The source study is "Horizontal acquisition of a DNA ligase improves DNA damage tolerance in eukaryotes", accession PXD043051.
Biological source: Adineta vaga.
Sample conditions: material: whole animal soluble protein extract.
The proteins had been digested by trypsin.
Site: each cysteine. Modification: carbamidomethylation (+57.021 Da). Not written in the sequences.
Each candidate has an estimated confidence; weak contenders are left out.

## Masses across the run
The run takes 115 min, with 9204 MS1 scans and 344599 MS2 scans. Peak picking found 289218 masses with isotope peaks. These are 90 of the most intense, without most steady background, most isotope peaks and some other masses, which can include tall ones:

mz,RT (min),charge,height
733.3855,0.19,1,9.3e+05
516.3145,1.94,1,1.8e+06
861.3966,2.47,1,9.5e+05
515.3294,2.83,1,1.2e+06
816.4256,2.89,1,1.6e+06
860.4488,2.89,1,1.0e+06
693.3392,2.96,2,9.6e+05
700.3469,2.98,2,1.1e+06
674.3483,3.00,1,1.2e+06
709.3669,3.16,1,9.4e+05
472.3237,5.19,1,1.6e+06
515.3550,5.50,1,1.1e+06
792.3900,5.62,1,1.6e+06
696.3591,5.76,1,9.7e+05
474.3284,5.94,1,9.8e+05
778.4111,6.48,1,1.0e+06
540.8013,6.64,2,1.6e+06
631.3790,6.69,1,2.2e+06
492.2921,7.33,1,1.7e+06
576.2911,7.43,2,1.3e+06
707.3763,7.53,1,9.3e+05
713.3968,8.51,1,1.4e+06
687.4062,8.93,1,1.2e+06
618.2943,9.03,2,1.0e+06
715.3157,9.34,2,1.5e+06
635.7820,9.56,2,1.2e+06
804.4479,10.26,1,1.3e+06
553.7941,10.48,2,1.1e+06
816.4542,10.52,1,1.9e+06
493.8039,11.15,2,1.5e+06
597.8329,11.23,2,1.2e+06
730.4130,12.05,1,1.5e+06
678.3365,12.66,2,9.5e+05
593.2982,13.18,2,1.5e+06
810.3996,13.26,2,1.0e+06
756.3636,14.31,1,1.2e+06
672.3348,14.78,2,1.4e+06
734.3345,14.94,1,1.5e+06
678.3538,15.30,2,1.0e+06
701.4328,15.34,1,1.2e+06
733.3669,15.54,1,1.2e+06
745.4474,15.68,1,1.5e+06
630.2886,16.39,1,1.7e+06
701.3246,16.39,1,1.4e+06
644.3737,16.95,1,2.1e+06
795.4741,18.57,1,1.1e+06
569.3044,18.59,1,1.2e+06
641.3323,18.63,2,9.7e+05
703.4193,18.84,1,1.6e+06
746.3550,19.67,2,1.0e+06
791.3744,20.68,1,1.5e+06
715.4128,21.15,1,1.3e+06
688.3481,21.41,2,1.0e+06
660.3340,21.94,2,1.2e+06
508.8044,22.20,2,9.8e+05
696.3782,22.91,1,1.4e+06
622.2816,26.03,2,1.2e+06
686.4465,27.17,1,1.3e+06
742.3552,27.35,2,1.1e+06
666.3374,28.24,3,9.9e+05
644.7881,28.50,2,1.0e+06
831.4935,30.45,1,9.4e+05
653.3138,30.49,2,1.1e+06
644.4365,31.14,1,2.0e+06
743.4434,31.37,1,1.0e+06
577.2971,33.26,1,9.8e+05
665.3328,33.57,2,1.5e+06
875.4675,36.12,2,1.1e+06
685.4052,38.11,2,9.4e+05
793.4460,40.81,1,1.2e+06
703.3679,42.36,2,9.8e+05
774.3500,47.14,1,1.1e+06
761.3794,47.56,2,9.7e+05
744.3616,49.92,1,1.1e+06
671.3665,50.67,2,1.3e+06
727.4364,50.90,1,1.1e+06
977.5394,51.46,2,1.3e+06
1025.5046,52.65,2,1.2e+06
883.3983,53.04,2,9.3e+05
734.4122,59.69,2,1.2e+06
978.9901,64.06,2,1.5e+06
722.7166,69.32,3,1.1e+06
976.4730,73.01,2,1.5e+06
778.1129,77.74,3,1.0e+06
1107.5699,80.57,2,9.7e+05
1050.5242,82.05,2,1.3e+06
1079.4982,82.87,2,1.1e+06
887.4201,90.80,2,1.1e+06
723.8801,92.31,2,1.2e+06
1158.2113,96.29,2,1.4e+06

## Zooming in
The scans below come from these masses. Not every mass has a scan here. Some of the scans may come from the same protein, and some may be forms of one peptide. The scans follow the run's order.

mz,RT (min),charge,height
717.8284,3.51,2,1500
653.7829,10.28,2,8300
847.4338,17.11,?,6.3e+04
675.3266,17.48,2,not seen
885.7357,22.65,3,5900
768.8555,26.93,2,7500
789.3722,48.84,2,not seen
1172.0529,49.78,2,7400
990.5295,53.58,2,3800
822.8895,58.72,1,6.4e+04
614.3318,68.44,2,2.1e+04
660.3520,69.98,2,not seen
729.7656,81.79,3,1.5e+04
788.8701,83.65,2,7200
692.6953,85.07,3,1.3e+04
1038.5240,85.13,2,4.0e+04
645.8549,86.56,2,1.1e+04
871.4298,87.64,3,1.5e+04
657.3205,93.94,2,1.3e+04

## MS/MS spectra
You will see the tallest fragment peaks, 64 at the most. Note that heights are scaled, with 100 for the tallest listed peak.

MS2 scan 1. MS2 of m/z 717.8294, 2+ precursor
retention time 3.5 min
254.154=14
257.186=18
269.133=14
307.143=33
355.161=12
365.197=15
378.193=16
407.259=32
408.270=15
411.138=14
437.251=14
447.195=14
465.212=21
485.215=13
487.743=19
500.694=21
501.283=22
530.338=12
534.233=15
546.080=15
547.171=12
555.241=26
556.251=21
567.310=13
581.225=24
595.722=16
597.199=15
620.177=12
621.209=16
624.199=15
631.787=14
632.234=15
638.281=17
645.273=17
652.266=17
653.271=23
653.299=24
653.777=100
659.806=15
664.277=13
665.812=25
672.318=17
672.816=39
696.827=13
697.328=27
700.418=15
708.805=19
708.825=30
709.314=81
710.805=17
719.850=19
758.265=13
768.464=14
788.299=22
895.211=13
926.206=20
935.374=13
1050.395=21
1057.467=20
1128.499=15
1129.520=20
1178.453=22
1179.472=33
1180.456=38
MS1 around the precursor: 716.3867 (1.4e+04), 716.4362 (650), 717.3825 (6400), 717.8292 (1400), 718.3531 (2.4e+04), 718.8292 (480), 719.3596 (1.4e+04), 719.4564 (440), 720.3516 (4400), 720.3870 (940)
Rank 1: KKQDFYCSACK - 99%
Protein: Saposin B-type domain-containing protein (JYZ213_LOCUS103, A0A819E798, Adineta steineri)
Marked peaks:
653.777	y_10^2
709.314	precursor-NH3^2
307.143	y_2
708.825	precursor-H2O^2
581.225	y_9-NH3^2
788.299	y_6
1178.453	y_9
1050.395	y_8
465.212	y_4
556.251	b_9-NH3^2
1057.467	b_8
645.273	y_10-NH3^2
1128.499	b_9
447.195	y_4-H2O
935.374	y_7

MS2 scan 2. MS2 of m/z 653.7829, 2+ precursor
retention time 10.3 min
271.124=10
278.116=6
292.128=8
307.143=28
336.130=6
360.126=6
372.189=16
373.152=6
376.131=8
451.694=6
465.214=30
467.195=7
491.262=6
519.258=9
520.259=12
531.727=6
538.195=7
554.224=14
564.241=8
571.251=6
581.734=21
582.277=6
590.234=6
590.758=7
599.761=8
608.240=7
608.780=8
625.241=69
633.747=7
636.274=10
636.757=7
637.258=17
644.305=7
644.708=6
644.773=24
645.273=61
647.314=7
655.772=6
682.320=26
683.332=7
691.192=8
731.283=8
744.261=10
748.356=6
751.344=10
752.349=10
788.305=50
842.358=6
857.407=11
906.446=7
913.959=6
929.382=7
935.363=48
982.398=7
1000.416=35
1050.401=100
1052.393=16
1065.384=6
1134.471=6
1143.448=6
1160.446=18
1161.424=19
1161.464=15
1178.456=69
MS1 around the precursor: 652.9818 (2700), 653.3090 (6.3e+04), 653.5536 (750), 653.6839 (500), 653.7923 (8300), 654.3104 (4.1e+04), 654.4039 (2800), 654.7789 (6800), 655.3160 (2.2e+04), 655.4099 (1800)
Compared with scan 1, the neutral mass is about 128.09 Da lighter. Recurring here: scan 1's y_2, y_4, y_6, y_7, y_8 and y_9. Moved by the same mass: scan 1's b_8 to 929.382 (b_7 here), b_9 to 1000.416 (b_8 here).
Rank 1: KQDFYCSACK - 99%
Protein: Saposin B-type domain-containing protein (JYZ213_LOCUS103, A0A819E798, Adineta steineri)
Marked peaks:
1050.401	y_8
625.241	y_5
1178.456	y_9
645.273	precursor-NH3^2
788.305	y_6
935.363	y_7
1000.416	b_8
465.214	y_4
307.143	y_2
682.320	b_5
644.773	precursor-H2O^2
1161.424	y_9-NH3
1160.446	b_9
372.189	b_3
554.224	int. QDFY
519.258	b_4
929.382	b_7
982.398	b_8-H2O
842.358	b_6
491.262	a_4

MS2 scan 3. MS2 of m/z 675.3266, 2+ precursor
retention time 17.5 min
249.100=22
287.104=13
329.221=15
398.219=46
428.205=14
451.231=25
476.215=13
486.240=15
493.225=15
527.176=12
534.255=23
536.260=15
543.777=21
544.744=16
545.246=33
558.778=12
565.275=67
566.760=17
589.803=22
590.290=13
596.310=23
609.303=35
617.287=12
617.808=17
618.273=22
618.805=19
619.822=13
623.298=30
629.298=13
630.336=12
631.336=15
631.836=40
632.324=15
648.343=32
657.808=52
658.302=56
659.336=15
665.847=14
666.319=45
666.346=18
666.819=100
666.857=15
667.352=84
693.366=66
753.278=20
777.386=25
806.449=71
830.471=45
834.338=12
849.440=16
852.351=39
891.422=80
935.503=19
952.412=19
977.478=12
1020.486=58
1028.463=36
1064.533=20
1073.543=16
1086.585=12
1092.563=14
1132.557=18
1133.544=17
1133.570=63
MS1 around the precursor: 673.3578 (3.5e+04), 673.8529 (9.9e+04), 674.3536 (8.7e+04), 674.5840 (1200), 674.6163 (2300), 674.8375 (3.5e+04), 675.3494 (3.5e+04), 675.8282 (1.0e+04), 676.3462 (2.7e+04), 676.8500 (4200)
Rank 1: LFHVVHDEHTD as its M+1 isotope - 75%; else anything else - 25%
Protein: Uncharacterized protein (EDS130_LOCUS554, A0A813MLH2, Adineta ricciae), if the peptide is right
Marked peaks:
398.219	b_3
852.351	y_7
545.246	y_9^2+i
618.273	y_10^2
753.278	y_6
544.744	y_9^2
476.215	y_8^2
834.338	y_7-H2O
977.478	b_8

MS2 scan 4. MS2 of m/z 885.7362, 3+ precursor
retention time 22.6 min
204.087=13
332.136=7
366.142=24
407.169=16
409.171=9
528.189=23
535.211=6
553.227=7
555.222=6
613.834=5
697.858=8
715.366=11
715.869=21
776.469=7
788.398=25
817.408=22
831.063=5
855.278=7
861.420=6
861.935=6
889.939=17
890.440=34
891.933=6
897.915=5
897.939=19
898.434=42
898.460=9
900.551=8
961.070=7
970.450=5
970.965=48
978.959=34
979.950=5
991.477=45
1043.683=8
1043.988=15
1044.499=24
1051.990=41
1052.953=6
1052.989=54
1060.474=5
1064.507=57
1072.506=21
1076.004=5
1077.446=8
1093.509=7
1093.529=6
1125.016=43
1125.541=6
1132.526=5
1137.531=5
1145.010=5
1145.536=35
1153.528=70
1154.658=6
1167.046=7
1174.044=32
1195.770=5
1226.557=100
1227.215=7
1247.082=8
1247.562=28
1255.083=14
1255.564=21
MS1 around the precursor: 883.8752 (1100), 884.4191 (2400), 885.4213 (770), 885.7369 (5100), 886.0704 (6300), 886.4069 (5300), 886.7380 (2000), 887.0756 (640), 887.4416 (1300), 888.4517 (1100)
Rank 1: unassigned

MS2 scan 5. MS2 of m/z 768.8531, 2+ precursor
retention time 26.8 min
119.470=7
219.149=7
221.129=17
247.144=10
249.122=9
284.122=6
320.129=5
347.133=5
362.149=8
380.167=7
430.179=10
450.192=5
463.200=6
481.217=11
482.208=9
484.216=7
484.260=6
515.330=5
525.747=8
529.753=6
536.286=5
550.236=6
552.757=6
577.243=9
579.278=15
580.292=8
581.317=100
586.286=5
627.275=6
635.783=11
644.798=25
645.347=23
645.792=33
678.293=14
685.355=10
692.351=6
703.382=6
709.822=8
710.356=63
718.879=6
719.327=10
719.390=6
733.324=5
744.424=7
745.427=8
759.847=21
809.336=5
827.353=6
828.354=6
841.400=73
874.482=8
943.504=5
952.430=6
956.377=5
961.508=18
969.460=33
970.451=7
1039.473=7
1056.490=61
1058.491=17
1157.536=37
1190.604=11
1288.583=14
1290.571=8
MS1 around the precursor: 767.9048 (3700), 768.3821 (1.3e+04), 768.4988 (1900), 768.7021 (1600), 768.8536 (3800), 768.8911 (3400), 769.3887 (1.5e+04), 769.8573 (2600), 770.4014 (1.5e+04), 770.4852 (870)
Rank 1: TFMTSQMEPTHAR - 99%
Protein: Uncharacterized protein (XAT740_LOCUS34136, A0A815L8P7, Adineta ricciae)
Marked peaks:
581.317	y_5
841.400	y_7
710.356	y_6
1056.490	y_9
1157.536	y_10
969.460	y_8
644.798	y_11^2
759.847	precursor-H2O^2
221.129	a_2
579.278	y_10^2
1288.583	y_11
678.293	b_6-H2O
481.217	b_4
635.783	y_11-H2O^2
249.122	b_2
709.822	y_12-NH3^2
362.149	b_3-H2O
380.167	b_3
1039.473	y_9-NH3
692.351	y_6-H2O
463.200	b_4-H2O
550.236	b_5-H2O
827.353	b_7
828.354	b_7+i
952.430	y_8-NH3
484.260	y_4
956.377	b_8
320.129	int. MTS
809.336	b_7-H2O

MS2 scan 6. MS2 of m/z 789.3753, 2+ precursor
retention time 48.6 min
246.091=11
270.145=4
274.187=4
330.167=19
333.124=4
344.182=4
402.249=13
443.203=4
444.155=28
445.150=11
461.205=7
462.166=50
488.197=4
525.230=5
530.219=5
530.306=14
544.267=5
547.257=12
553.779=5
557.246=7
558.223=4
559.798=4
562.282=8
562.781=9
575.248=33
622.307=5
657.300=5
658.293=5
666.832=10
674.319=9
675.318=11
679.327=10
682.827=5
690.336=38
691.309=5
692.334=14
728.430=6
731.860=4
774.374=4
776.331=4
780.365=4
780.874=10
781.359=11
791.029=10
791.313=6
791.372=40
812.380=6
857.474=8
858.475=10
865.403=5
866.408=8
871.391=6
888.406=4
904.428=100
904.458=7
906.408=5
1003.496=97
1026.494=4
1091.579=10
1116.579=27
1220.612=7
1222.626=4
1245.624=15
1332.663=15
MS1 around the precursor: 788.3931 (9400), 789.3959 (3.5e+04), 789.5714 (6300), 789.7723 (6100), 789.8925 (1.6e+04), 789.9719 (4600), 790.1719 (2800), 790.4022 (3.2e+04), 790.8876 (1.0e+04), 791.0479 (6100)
Rank 1: no peptide assigned

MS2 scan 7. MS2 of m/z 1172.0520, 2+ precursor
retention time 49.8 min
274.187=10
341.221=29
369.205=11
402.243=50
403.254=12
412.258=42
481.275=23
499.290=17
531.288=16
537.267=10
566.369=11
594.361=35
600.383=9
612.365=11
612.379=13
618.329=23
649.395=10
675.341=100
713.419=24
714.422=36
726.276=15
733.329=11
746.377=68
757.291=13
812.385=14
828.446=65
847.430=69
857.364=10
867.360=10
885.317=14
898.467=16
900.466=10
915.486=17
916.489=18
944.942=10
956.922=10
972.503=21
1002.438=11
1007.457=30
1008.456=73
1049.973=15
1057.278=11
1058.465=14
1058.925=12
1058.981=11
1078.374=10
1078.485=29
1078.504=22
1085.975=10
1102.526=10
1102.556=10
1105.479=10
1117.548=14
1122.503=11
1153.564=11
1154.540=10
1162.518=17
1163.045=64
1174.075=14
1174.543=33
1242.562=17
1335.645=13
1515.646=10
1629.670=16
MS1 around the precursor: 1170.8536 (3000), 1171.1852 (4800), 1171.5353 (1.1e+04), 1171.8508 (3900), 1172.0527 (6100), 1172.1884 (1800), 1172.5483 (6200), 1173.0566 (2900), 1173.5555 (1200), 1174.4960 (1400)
Rank 1: unidentified

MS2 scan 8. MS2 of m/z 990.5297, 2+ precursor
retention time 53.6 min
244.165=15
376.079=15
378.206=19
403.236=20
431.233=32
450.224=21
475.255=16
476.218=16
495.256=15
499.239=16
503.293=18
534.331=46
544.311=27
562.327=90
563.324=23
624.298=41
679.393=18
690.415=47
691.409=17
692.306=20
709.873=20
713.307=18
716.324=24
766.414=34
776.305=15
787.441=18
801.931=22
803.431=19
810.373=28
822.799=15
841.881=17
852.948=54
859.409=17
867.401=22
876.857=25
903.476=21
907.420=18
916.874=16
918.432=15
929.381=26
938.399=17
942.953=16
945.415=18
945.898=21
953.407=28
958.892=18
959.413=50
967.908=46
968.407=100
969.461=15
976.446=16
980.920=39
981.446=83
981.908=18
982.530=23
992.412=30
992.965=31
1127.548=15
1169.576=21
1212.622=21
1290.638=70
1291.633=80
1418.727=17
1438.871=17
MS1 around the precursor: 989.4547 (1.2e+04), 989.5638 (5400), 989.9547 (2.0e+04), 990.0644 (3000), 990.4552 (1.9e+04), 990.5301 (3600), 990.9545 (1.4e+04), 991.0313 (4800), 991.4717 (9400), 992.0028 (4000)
Rank 1: none found

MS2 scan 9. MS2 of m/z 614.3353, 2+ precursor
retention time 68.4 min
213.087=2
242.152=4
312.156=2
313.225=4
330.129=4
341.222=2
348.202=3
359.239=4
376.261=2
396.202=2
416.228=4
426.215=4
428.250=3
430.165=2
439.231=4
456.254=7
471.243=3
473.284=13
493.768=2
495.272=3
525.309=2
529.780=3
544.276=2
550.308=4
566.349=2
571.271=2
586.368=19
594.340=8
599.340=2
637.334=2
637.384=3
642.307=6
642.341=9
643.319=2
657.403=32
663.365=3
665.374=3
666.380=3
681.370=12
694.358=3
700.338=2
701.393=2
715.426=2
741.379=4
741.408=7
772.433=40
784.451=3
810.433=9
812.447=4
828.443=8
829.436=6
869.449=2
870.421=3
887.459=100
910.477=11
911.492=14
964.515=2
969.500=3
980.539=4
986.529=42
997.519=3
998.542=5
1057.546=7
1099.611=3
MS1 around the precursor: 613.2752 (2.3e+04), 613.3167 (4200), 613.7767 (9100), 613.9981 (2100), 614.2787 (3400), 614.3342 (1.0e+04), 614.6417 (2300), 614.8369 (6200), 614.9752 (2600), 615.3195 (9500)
Rank 1: AGLVDDALNLAR - 99%
Protein: Uncharacterized protein (XAT740_LOCUS34136, A0A815L8P7, Adineta ricciae)
Marked peaks:
887.459	y_8
986.529	y_9
772.433	y_7
657.403	y_6
586.368	y_5
473.284	y_4
456.254	b_5
642.307	b_7
330.129	int. VDD
313.225	a_4
359.239	y_3
550.308	y_10^2
242.152	b_3
870.421	y_8-NH3
969.500	y_9-NH3
1099.611	y_10
428.250	a_5
493.768	y_9^2
869.449	b_9
571.271	b_6
964.515	b_10-H2O
341.222	b_4

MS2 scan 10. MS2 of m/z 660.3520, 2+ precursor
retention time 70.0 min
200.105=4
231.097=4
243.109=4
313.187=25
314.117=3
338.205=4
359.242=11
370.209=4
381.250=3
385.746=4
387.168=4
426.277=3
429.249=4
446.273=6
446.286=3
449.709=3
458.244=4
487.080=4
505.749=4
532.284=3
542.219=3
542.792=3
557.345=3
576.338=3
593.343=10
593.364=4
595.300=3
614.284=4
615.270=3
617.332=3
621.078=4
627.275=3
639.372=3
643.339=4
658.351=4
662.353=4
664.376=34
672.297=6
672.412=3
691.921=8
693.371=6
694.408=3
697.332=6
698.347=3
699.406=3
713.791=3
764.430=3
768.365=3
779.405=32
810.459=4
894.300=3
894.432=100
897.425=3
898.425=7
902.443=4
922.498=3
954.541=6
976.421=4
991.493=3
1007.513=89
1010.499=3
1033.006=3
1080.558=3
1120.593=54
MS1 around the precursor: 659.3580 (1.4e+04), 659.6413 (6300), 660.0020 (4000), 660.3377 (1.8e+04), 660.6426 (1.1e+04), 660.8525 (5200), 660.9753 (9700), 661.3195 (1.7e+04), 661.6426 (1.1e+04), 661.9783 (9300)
Rank 1: AQLIDDAFSLAR - 99%
Protein: Uncharacterized protein (XAT740_LOCUS34136, A0A815L8P7, Adineta ricciae)
Marked peaks:
894.432	y_8
1007.513	y_9
1120.593	y_10
664.376	y_6
779.405	y_7
313.187	b_3
359.242	y_3
593.343	y_5
446.273	y_4
200.105	b_2
429.249	y_4-NH3
426.277	b_4

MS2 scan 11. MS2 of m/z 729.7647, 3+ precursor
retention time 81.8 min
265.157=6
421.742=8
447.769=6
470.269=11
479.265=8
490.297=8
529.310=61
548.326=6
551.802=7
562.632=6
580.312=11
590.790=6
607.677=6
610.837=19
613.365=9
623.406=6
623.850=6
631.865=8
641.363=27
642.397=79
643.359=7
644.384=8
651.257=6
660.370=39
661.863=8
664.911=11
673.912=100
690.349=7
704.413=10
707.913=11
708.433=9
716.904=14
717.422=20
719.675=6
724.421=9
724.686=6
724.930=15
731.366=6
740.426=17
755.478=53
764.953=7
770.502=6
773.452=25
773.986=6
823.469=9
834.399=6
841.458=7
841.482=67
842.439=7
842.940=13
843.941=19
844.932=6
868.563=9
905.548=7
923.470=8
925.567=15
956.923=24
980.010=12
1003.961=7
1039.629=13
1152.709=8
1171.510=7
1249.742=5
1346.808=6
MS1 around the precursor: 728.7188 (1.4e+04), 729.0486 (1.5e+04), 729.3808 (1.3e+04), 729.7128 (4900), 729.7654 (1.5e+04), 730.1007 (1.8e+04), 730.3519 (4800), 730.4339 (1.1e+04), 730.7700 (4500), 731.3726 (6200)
Rank 1: none found

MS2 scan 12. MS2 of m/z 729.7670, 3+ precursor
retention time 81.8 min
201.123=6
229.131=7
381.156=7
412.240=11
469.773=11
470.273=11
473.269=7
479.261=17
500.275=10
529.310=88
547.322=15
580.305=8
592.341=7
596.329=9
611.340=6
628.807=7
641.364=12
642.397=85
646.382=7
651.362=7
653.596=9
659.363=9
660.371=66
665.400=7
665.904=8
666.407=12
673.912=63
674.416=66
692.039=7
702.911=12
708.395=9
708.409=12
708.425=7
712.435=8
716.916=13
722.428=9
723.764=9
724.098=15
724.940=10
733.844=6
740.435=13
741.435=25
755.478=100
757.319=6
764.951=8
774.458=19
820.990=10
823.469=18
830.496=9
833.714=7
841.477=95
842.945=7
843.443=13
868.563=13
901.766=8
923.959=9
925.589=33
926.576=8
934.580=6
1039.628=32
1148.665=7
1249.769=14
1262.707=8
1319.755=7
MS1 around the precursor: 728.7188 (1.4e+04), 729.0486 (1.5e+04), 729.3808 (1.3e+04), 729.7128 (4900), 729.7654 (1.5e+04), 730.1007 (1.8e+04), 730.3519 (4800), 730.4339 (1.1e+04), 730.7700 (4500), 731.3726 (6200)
Rank 1: not identified

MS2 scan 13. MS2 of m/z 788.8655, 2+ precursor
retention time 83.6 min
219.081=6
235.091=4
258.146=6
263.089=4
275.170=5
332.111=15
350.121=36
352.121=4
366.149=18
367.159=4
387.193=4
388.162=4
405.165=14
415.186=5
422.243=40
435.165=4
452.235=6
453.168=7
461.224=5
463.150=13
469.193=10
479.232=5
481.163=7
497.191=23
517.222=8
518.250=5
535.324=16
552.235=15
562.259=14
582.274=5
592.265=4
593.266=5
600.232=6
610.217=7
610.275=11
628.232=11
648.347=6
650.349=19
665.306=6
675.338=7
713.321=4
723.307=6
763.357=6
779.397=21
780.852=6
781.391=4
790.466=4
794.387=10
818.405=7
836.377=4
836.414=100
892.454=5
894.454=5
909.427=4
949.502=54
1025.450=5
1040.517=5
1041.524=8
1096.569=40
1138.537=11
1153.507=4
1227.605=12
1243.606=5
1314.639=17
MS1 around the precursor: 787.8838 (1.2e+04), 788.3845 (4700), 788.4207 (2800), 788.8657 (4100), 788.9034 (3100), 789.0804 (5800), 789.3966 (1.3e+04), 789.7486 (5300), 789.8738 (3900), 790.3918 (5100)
Rank 1: none found

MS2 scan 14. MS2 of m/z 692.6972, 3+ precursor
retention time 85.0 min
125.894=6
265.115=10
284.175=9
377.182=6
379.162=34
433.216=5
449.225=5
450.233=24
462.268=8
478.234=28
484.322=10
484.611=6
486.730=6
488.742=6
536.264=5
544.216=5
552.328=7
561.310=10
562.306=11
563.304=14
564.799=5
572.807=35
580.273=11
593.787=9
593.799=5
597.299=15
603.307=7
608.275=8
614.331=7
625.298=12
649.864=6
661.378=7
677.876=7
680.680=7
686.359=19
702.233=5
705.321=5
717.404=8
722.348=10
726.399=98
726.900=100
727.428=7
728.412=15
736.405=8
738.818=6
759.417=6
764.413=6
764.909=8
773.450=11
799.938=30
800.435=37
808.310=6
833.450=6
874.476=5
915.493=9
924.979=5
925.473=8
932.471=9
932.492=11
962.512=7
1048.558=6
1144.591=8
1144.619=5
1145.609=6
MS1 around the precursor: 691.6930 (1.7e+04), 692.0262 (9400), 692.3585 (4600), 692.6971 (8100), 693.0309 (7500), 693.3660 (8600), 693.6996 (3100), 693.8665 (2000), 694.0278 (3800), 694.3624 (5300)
Rank 1: YTNVFPPLPSSFLTDLHK - 90%
Protein: glutamate--cysteine ligase (QVE165_LOCUS22436, A0A814S4C1, Adineta steineri)
Marked peaks:
726.900	y_13^2+i
726.399	y_13^2
800.435	y_14^2+i
572.807	y_10^2
379.162	b_3
799.938	y_14^2
478.234	b_4
450.233	a_4
625.298	b_5
932.492	b_8
265.115	b_2
722.348	b_6
284.175	y_2
717.404	y_13-H2O^2
1144.591	y_10
608.275	b_5-NH3
677.876	y_12^2
705.321	b_6-NH3

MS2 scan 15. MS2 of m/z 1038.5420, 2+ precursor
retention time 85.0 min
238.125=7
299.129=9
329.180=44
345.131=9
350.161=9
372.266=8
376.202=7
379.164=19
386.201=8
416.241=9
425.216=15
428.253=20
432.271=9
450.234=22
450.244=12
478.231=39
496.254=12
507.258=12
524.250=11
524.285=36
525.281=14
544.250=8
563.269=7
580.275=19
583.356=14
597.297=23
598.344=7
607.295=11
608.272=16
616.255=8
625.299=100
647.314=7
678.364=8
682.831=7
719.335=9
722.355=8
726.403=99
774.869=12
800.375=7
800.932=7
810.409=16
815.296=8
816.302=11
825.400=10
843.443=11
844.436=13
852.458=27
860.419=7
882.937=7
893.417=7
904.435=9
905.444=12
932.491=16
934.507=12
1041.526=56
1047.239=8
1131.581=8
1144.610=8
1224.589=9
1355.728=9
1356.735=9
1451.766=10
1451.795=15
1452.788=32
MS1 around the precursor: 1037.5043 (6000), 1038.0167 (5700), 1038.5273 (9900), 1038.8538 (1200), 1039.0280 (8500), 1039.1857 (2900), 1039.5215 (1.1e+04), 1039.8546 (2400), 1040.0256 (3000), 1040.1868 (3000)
The same neutral mass as scan 14, at another charge and at about the same time. Recurring here: that scan's b_3, b_4, b_5, b_6, b_8 and y_10.
Rank 1: YTNVFPPLPSSFLTDLHK - 90%
Protein: glutamate--cysteine ligase (QVE165_LOCUS22436, A0A814S4C1, Adineta steineri)
Marked peaks:
625.299	b_5
478.231	b_4
524.285	y_9^2
450.234	a_4
379.164	b_3
608.272	b_5-NH3
932.491	b_8
1451.795	y_13
607.295	b_5-H2O
1144.610	y_10
722.355	b_6

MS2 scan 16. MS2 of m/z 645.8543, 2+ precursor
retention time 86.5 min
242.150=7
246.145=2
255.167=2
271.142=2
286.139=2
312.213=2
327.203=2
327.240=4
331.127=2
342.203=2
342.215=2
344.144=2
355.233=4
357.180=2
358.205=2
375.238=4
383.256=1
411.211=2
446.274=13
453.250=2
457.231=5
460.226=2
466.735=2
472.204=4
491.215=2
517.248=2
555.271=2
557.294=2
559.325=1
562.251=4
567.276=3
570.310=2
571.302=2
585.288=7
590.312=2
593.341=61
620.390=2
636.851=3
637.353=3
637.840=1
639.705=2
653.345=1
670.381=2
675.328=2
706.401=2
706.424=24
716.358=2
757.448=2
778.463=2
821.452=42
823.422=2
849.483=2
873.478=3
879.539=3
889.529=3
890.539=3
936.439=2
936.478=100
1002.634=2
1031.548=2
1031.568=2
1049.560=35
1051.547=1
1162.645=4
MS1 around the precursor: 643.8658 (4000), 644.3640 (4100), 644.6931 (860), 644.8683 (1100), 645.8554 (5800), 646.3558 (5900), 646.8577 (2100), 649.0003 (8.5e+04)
Rank 1: GALIDDIFALSR - 99%
Protein: Uncharacterized protein (XAT740_LOCUS34136, A0A815L8P7, Adineta ricciae)
Marked peaks:
936.478	y_8
593.341	y_5
821.452	y_7
1049.560	y_9
706.424	y_6
446.274	y_4
585.288	b_6
242.150	b_3
457.231	int. LIDD
327.240	a_4
355.233	b_4
1162.645	y_10
375.238	y_3
637.353	precursor-H2O^2+i
636.851	precursor-H2O^2
567.276	b_6-H2O
344.144	int. IDD
460.226	y_8-NH3^2
358.205	y_3-NH3
491.215	int. DDIF
557.294	a_6
342.203	int. LID
1031.548	y_9-H2O

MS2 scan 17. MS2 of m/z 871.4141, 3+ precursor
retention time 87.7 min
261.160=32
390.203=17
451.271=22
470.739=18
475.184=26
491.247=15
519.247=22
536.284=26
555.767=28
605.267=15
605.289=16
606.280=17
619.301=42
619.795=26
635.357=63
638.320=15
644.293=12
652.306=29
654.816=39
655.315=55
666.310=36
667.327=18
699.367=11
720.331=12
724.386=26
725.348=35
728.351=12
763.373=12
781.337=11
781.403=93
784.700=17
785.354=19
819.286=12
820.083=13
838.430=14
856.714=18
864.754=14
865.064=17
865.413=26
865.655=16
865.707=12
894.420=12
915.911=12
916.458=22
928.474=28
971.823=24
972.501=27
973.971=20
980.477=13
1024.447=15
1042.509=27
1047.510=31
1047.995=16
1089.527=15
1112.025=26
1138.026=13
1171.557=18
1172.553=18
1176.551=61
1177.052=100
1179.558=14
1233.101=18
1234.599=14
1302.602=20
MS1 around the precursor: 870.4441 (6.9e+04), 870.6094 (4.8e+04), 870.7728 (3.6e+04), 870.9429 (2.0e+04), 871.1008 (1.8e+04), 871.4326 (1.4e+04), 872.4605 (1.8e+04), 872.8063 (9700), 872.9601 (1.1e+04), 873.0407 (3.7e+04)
Rank 1: VDHIAVPDFDAGAMENFGCIIYR as its M+2 isotope - 90%
Protein: Uncharacterized protein (XAT740_LOCUS34136, A0A815L8P7, Adineta ricciae)
Marked peaks:
781.403	y_6
635.357	b_6
655.315	b_13^2+i
619.301	b_12^2
654.816	b_13^2
928.474	y_7
1042.509	y_8
536.284	b_5
475.184	int. PDFD
724.386	y_5
451.271	y_3
1302.602	y_10
1172.553	y_9+i
1171.557	y_9
865.064	precursor-NH3^3
864.754	precursor-H2O^3
720.331	b_14^2

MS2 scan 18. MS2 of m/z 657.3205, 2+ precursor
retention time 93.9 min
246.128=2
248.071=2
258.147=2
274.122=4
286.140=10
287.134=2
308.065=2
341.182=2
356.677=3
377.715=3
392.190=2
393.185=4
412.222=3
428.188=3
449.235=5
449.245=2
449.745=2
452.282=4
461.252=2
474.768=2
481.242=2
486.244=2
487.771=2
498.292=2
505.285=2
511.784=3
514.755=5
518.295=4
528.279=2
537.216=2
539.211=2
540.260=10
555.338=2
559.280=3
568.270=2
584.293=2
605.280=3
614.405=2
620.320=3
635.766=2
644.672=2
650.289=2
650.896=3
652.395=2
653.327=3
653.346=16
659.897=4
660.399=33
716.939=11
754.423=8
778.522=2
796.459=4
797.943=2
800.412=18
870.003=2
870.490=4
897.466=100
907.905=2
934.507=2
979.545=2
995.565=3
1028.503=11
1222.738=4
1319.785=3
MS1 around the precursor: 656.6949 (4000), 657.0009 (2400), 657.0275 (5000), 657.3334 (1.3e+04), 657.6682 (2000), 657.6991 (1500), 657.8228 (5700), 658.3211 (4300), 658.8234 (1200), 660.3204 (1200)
Rank 1: DGLMPFIFSMR - 95%
Protein: Uncharacterized protein (EDS130_LOCUS554, A0A813MLH2, Adineta ricciae)
Marked peaks:
897.466	y_7
800.412	y_6
653.346	y_5
1028.503	y_8
286.140	b_3
540.260	y_4
449.235	y_7^2
514.755	y_8^2
393.185	y_3
258.147	a_3
Apparently also in the isolation window: TGAFCLPILQIVHETLR (3+), giving y_4 518.295, b_5 537.216, y_6 754.423, y_8 995.565

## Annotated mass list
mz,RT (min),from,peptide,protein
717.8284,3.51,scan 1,KKQDFYCSACK,Saposin B-type domain-containing protein (A0A819E798)
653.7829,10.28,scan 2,KQDFYCSACK,Saposin B-type domain-containing protein (A0A819E798)
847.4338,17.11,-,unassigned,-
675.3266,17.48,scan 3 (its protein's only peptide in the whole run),LFHVVHDEHTD as its M+1 isotope (uncertain),"Uncharacterized protein (A0A813MLH2), if the peptide is right (rests on one peptide)"
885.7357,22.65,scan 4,unassigned,-
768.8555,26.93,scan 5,TFMTSQMEPTHAR,Uncharacterized protein (A0A815L8P7)
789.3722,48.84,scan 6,unassigned,-
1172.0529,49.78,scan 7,unassigned,-
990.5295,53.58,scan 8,unassigned,-
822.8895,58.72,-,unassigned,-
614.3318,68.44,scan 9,AGLVDDALNLAR,Uncharacterized protein (A0A815L8P7)
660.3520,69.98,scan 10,AQLIDDAFSLAR,Uncharacterized protein (A0A815L8P7)
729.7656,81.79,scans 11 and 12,unassigned,-
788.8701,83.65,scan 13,unassigned,-
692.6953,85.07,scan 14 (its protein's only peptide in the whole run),YTNVFPPLPSSFLTDLHK,glutamate--cysteine ligase (A0A814S4C1) (rests on one peptide)
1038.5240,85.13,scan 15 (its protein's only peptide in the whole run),YTNVFPPLPSSFLTDLHK,glutamate--cysteine ligase (A0A814S4C1) (rests on one peptide)
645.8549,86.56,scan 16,GALIDDIFALSR,Uncharacterized protein (A0A815L8P7)
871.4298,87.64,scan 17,VDHIAVPDFDAGAMENFGCIIYR as its M+2 isotope,Uncharacterized protein (A0A815L8P7)
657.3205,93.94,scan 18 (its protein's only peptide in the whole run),DGLMPFIFSMR,Uncharacterized protein (A0A813MLH2) (rests on one peptide)

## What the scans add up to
- Scans 1 and 2: 2 peptides of Saposin B-type domain-containing protein (JYZ213_LOCUS103, A0A819E798, Adineta steineri). These scans cover residues 33-43 of its 204 residues.
- Scans 5, 9, 10, 16 and 17: 5 peptides of Uncharacterized protein (XAT740_LOCUS34136, A0A815L8P7, Adineta ricciae). These scans cover residues 211-223, 669-680, 1241-1263, 1561-1572 and 2467-2478 of its 2775 residues.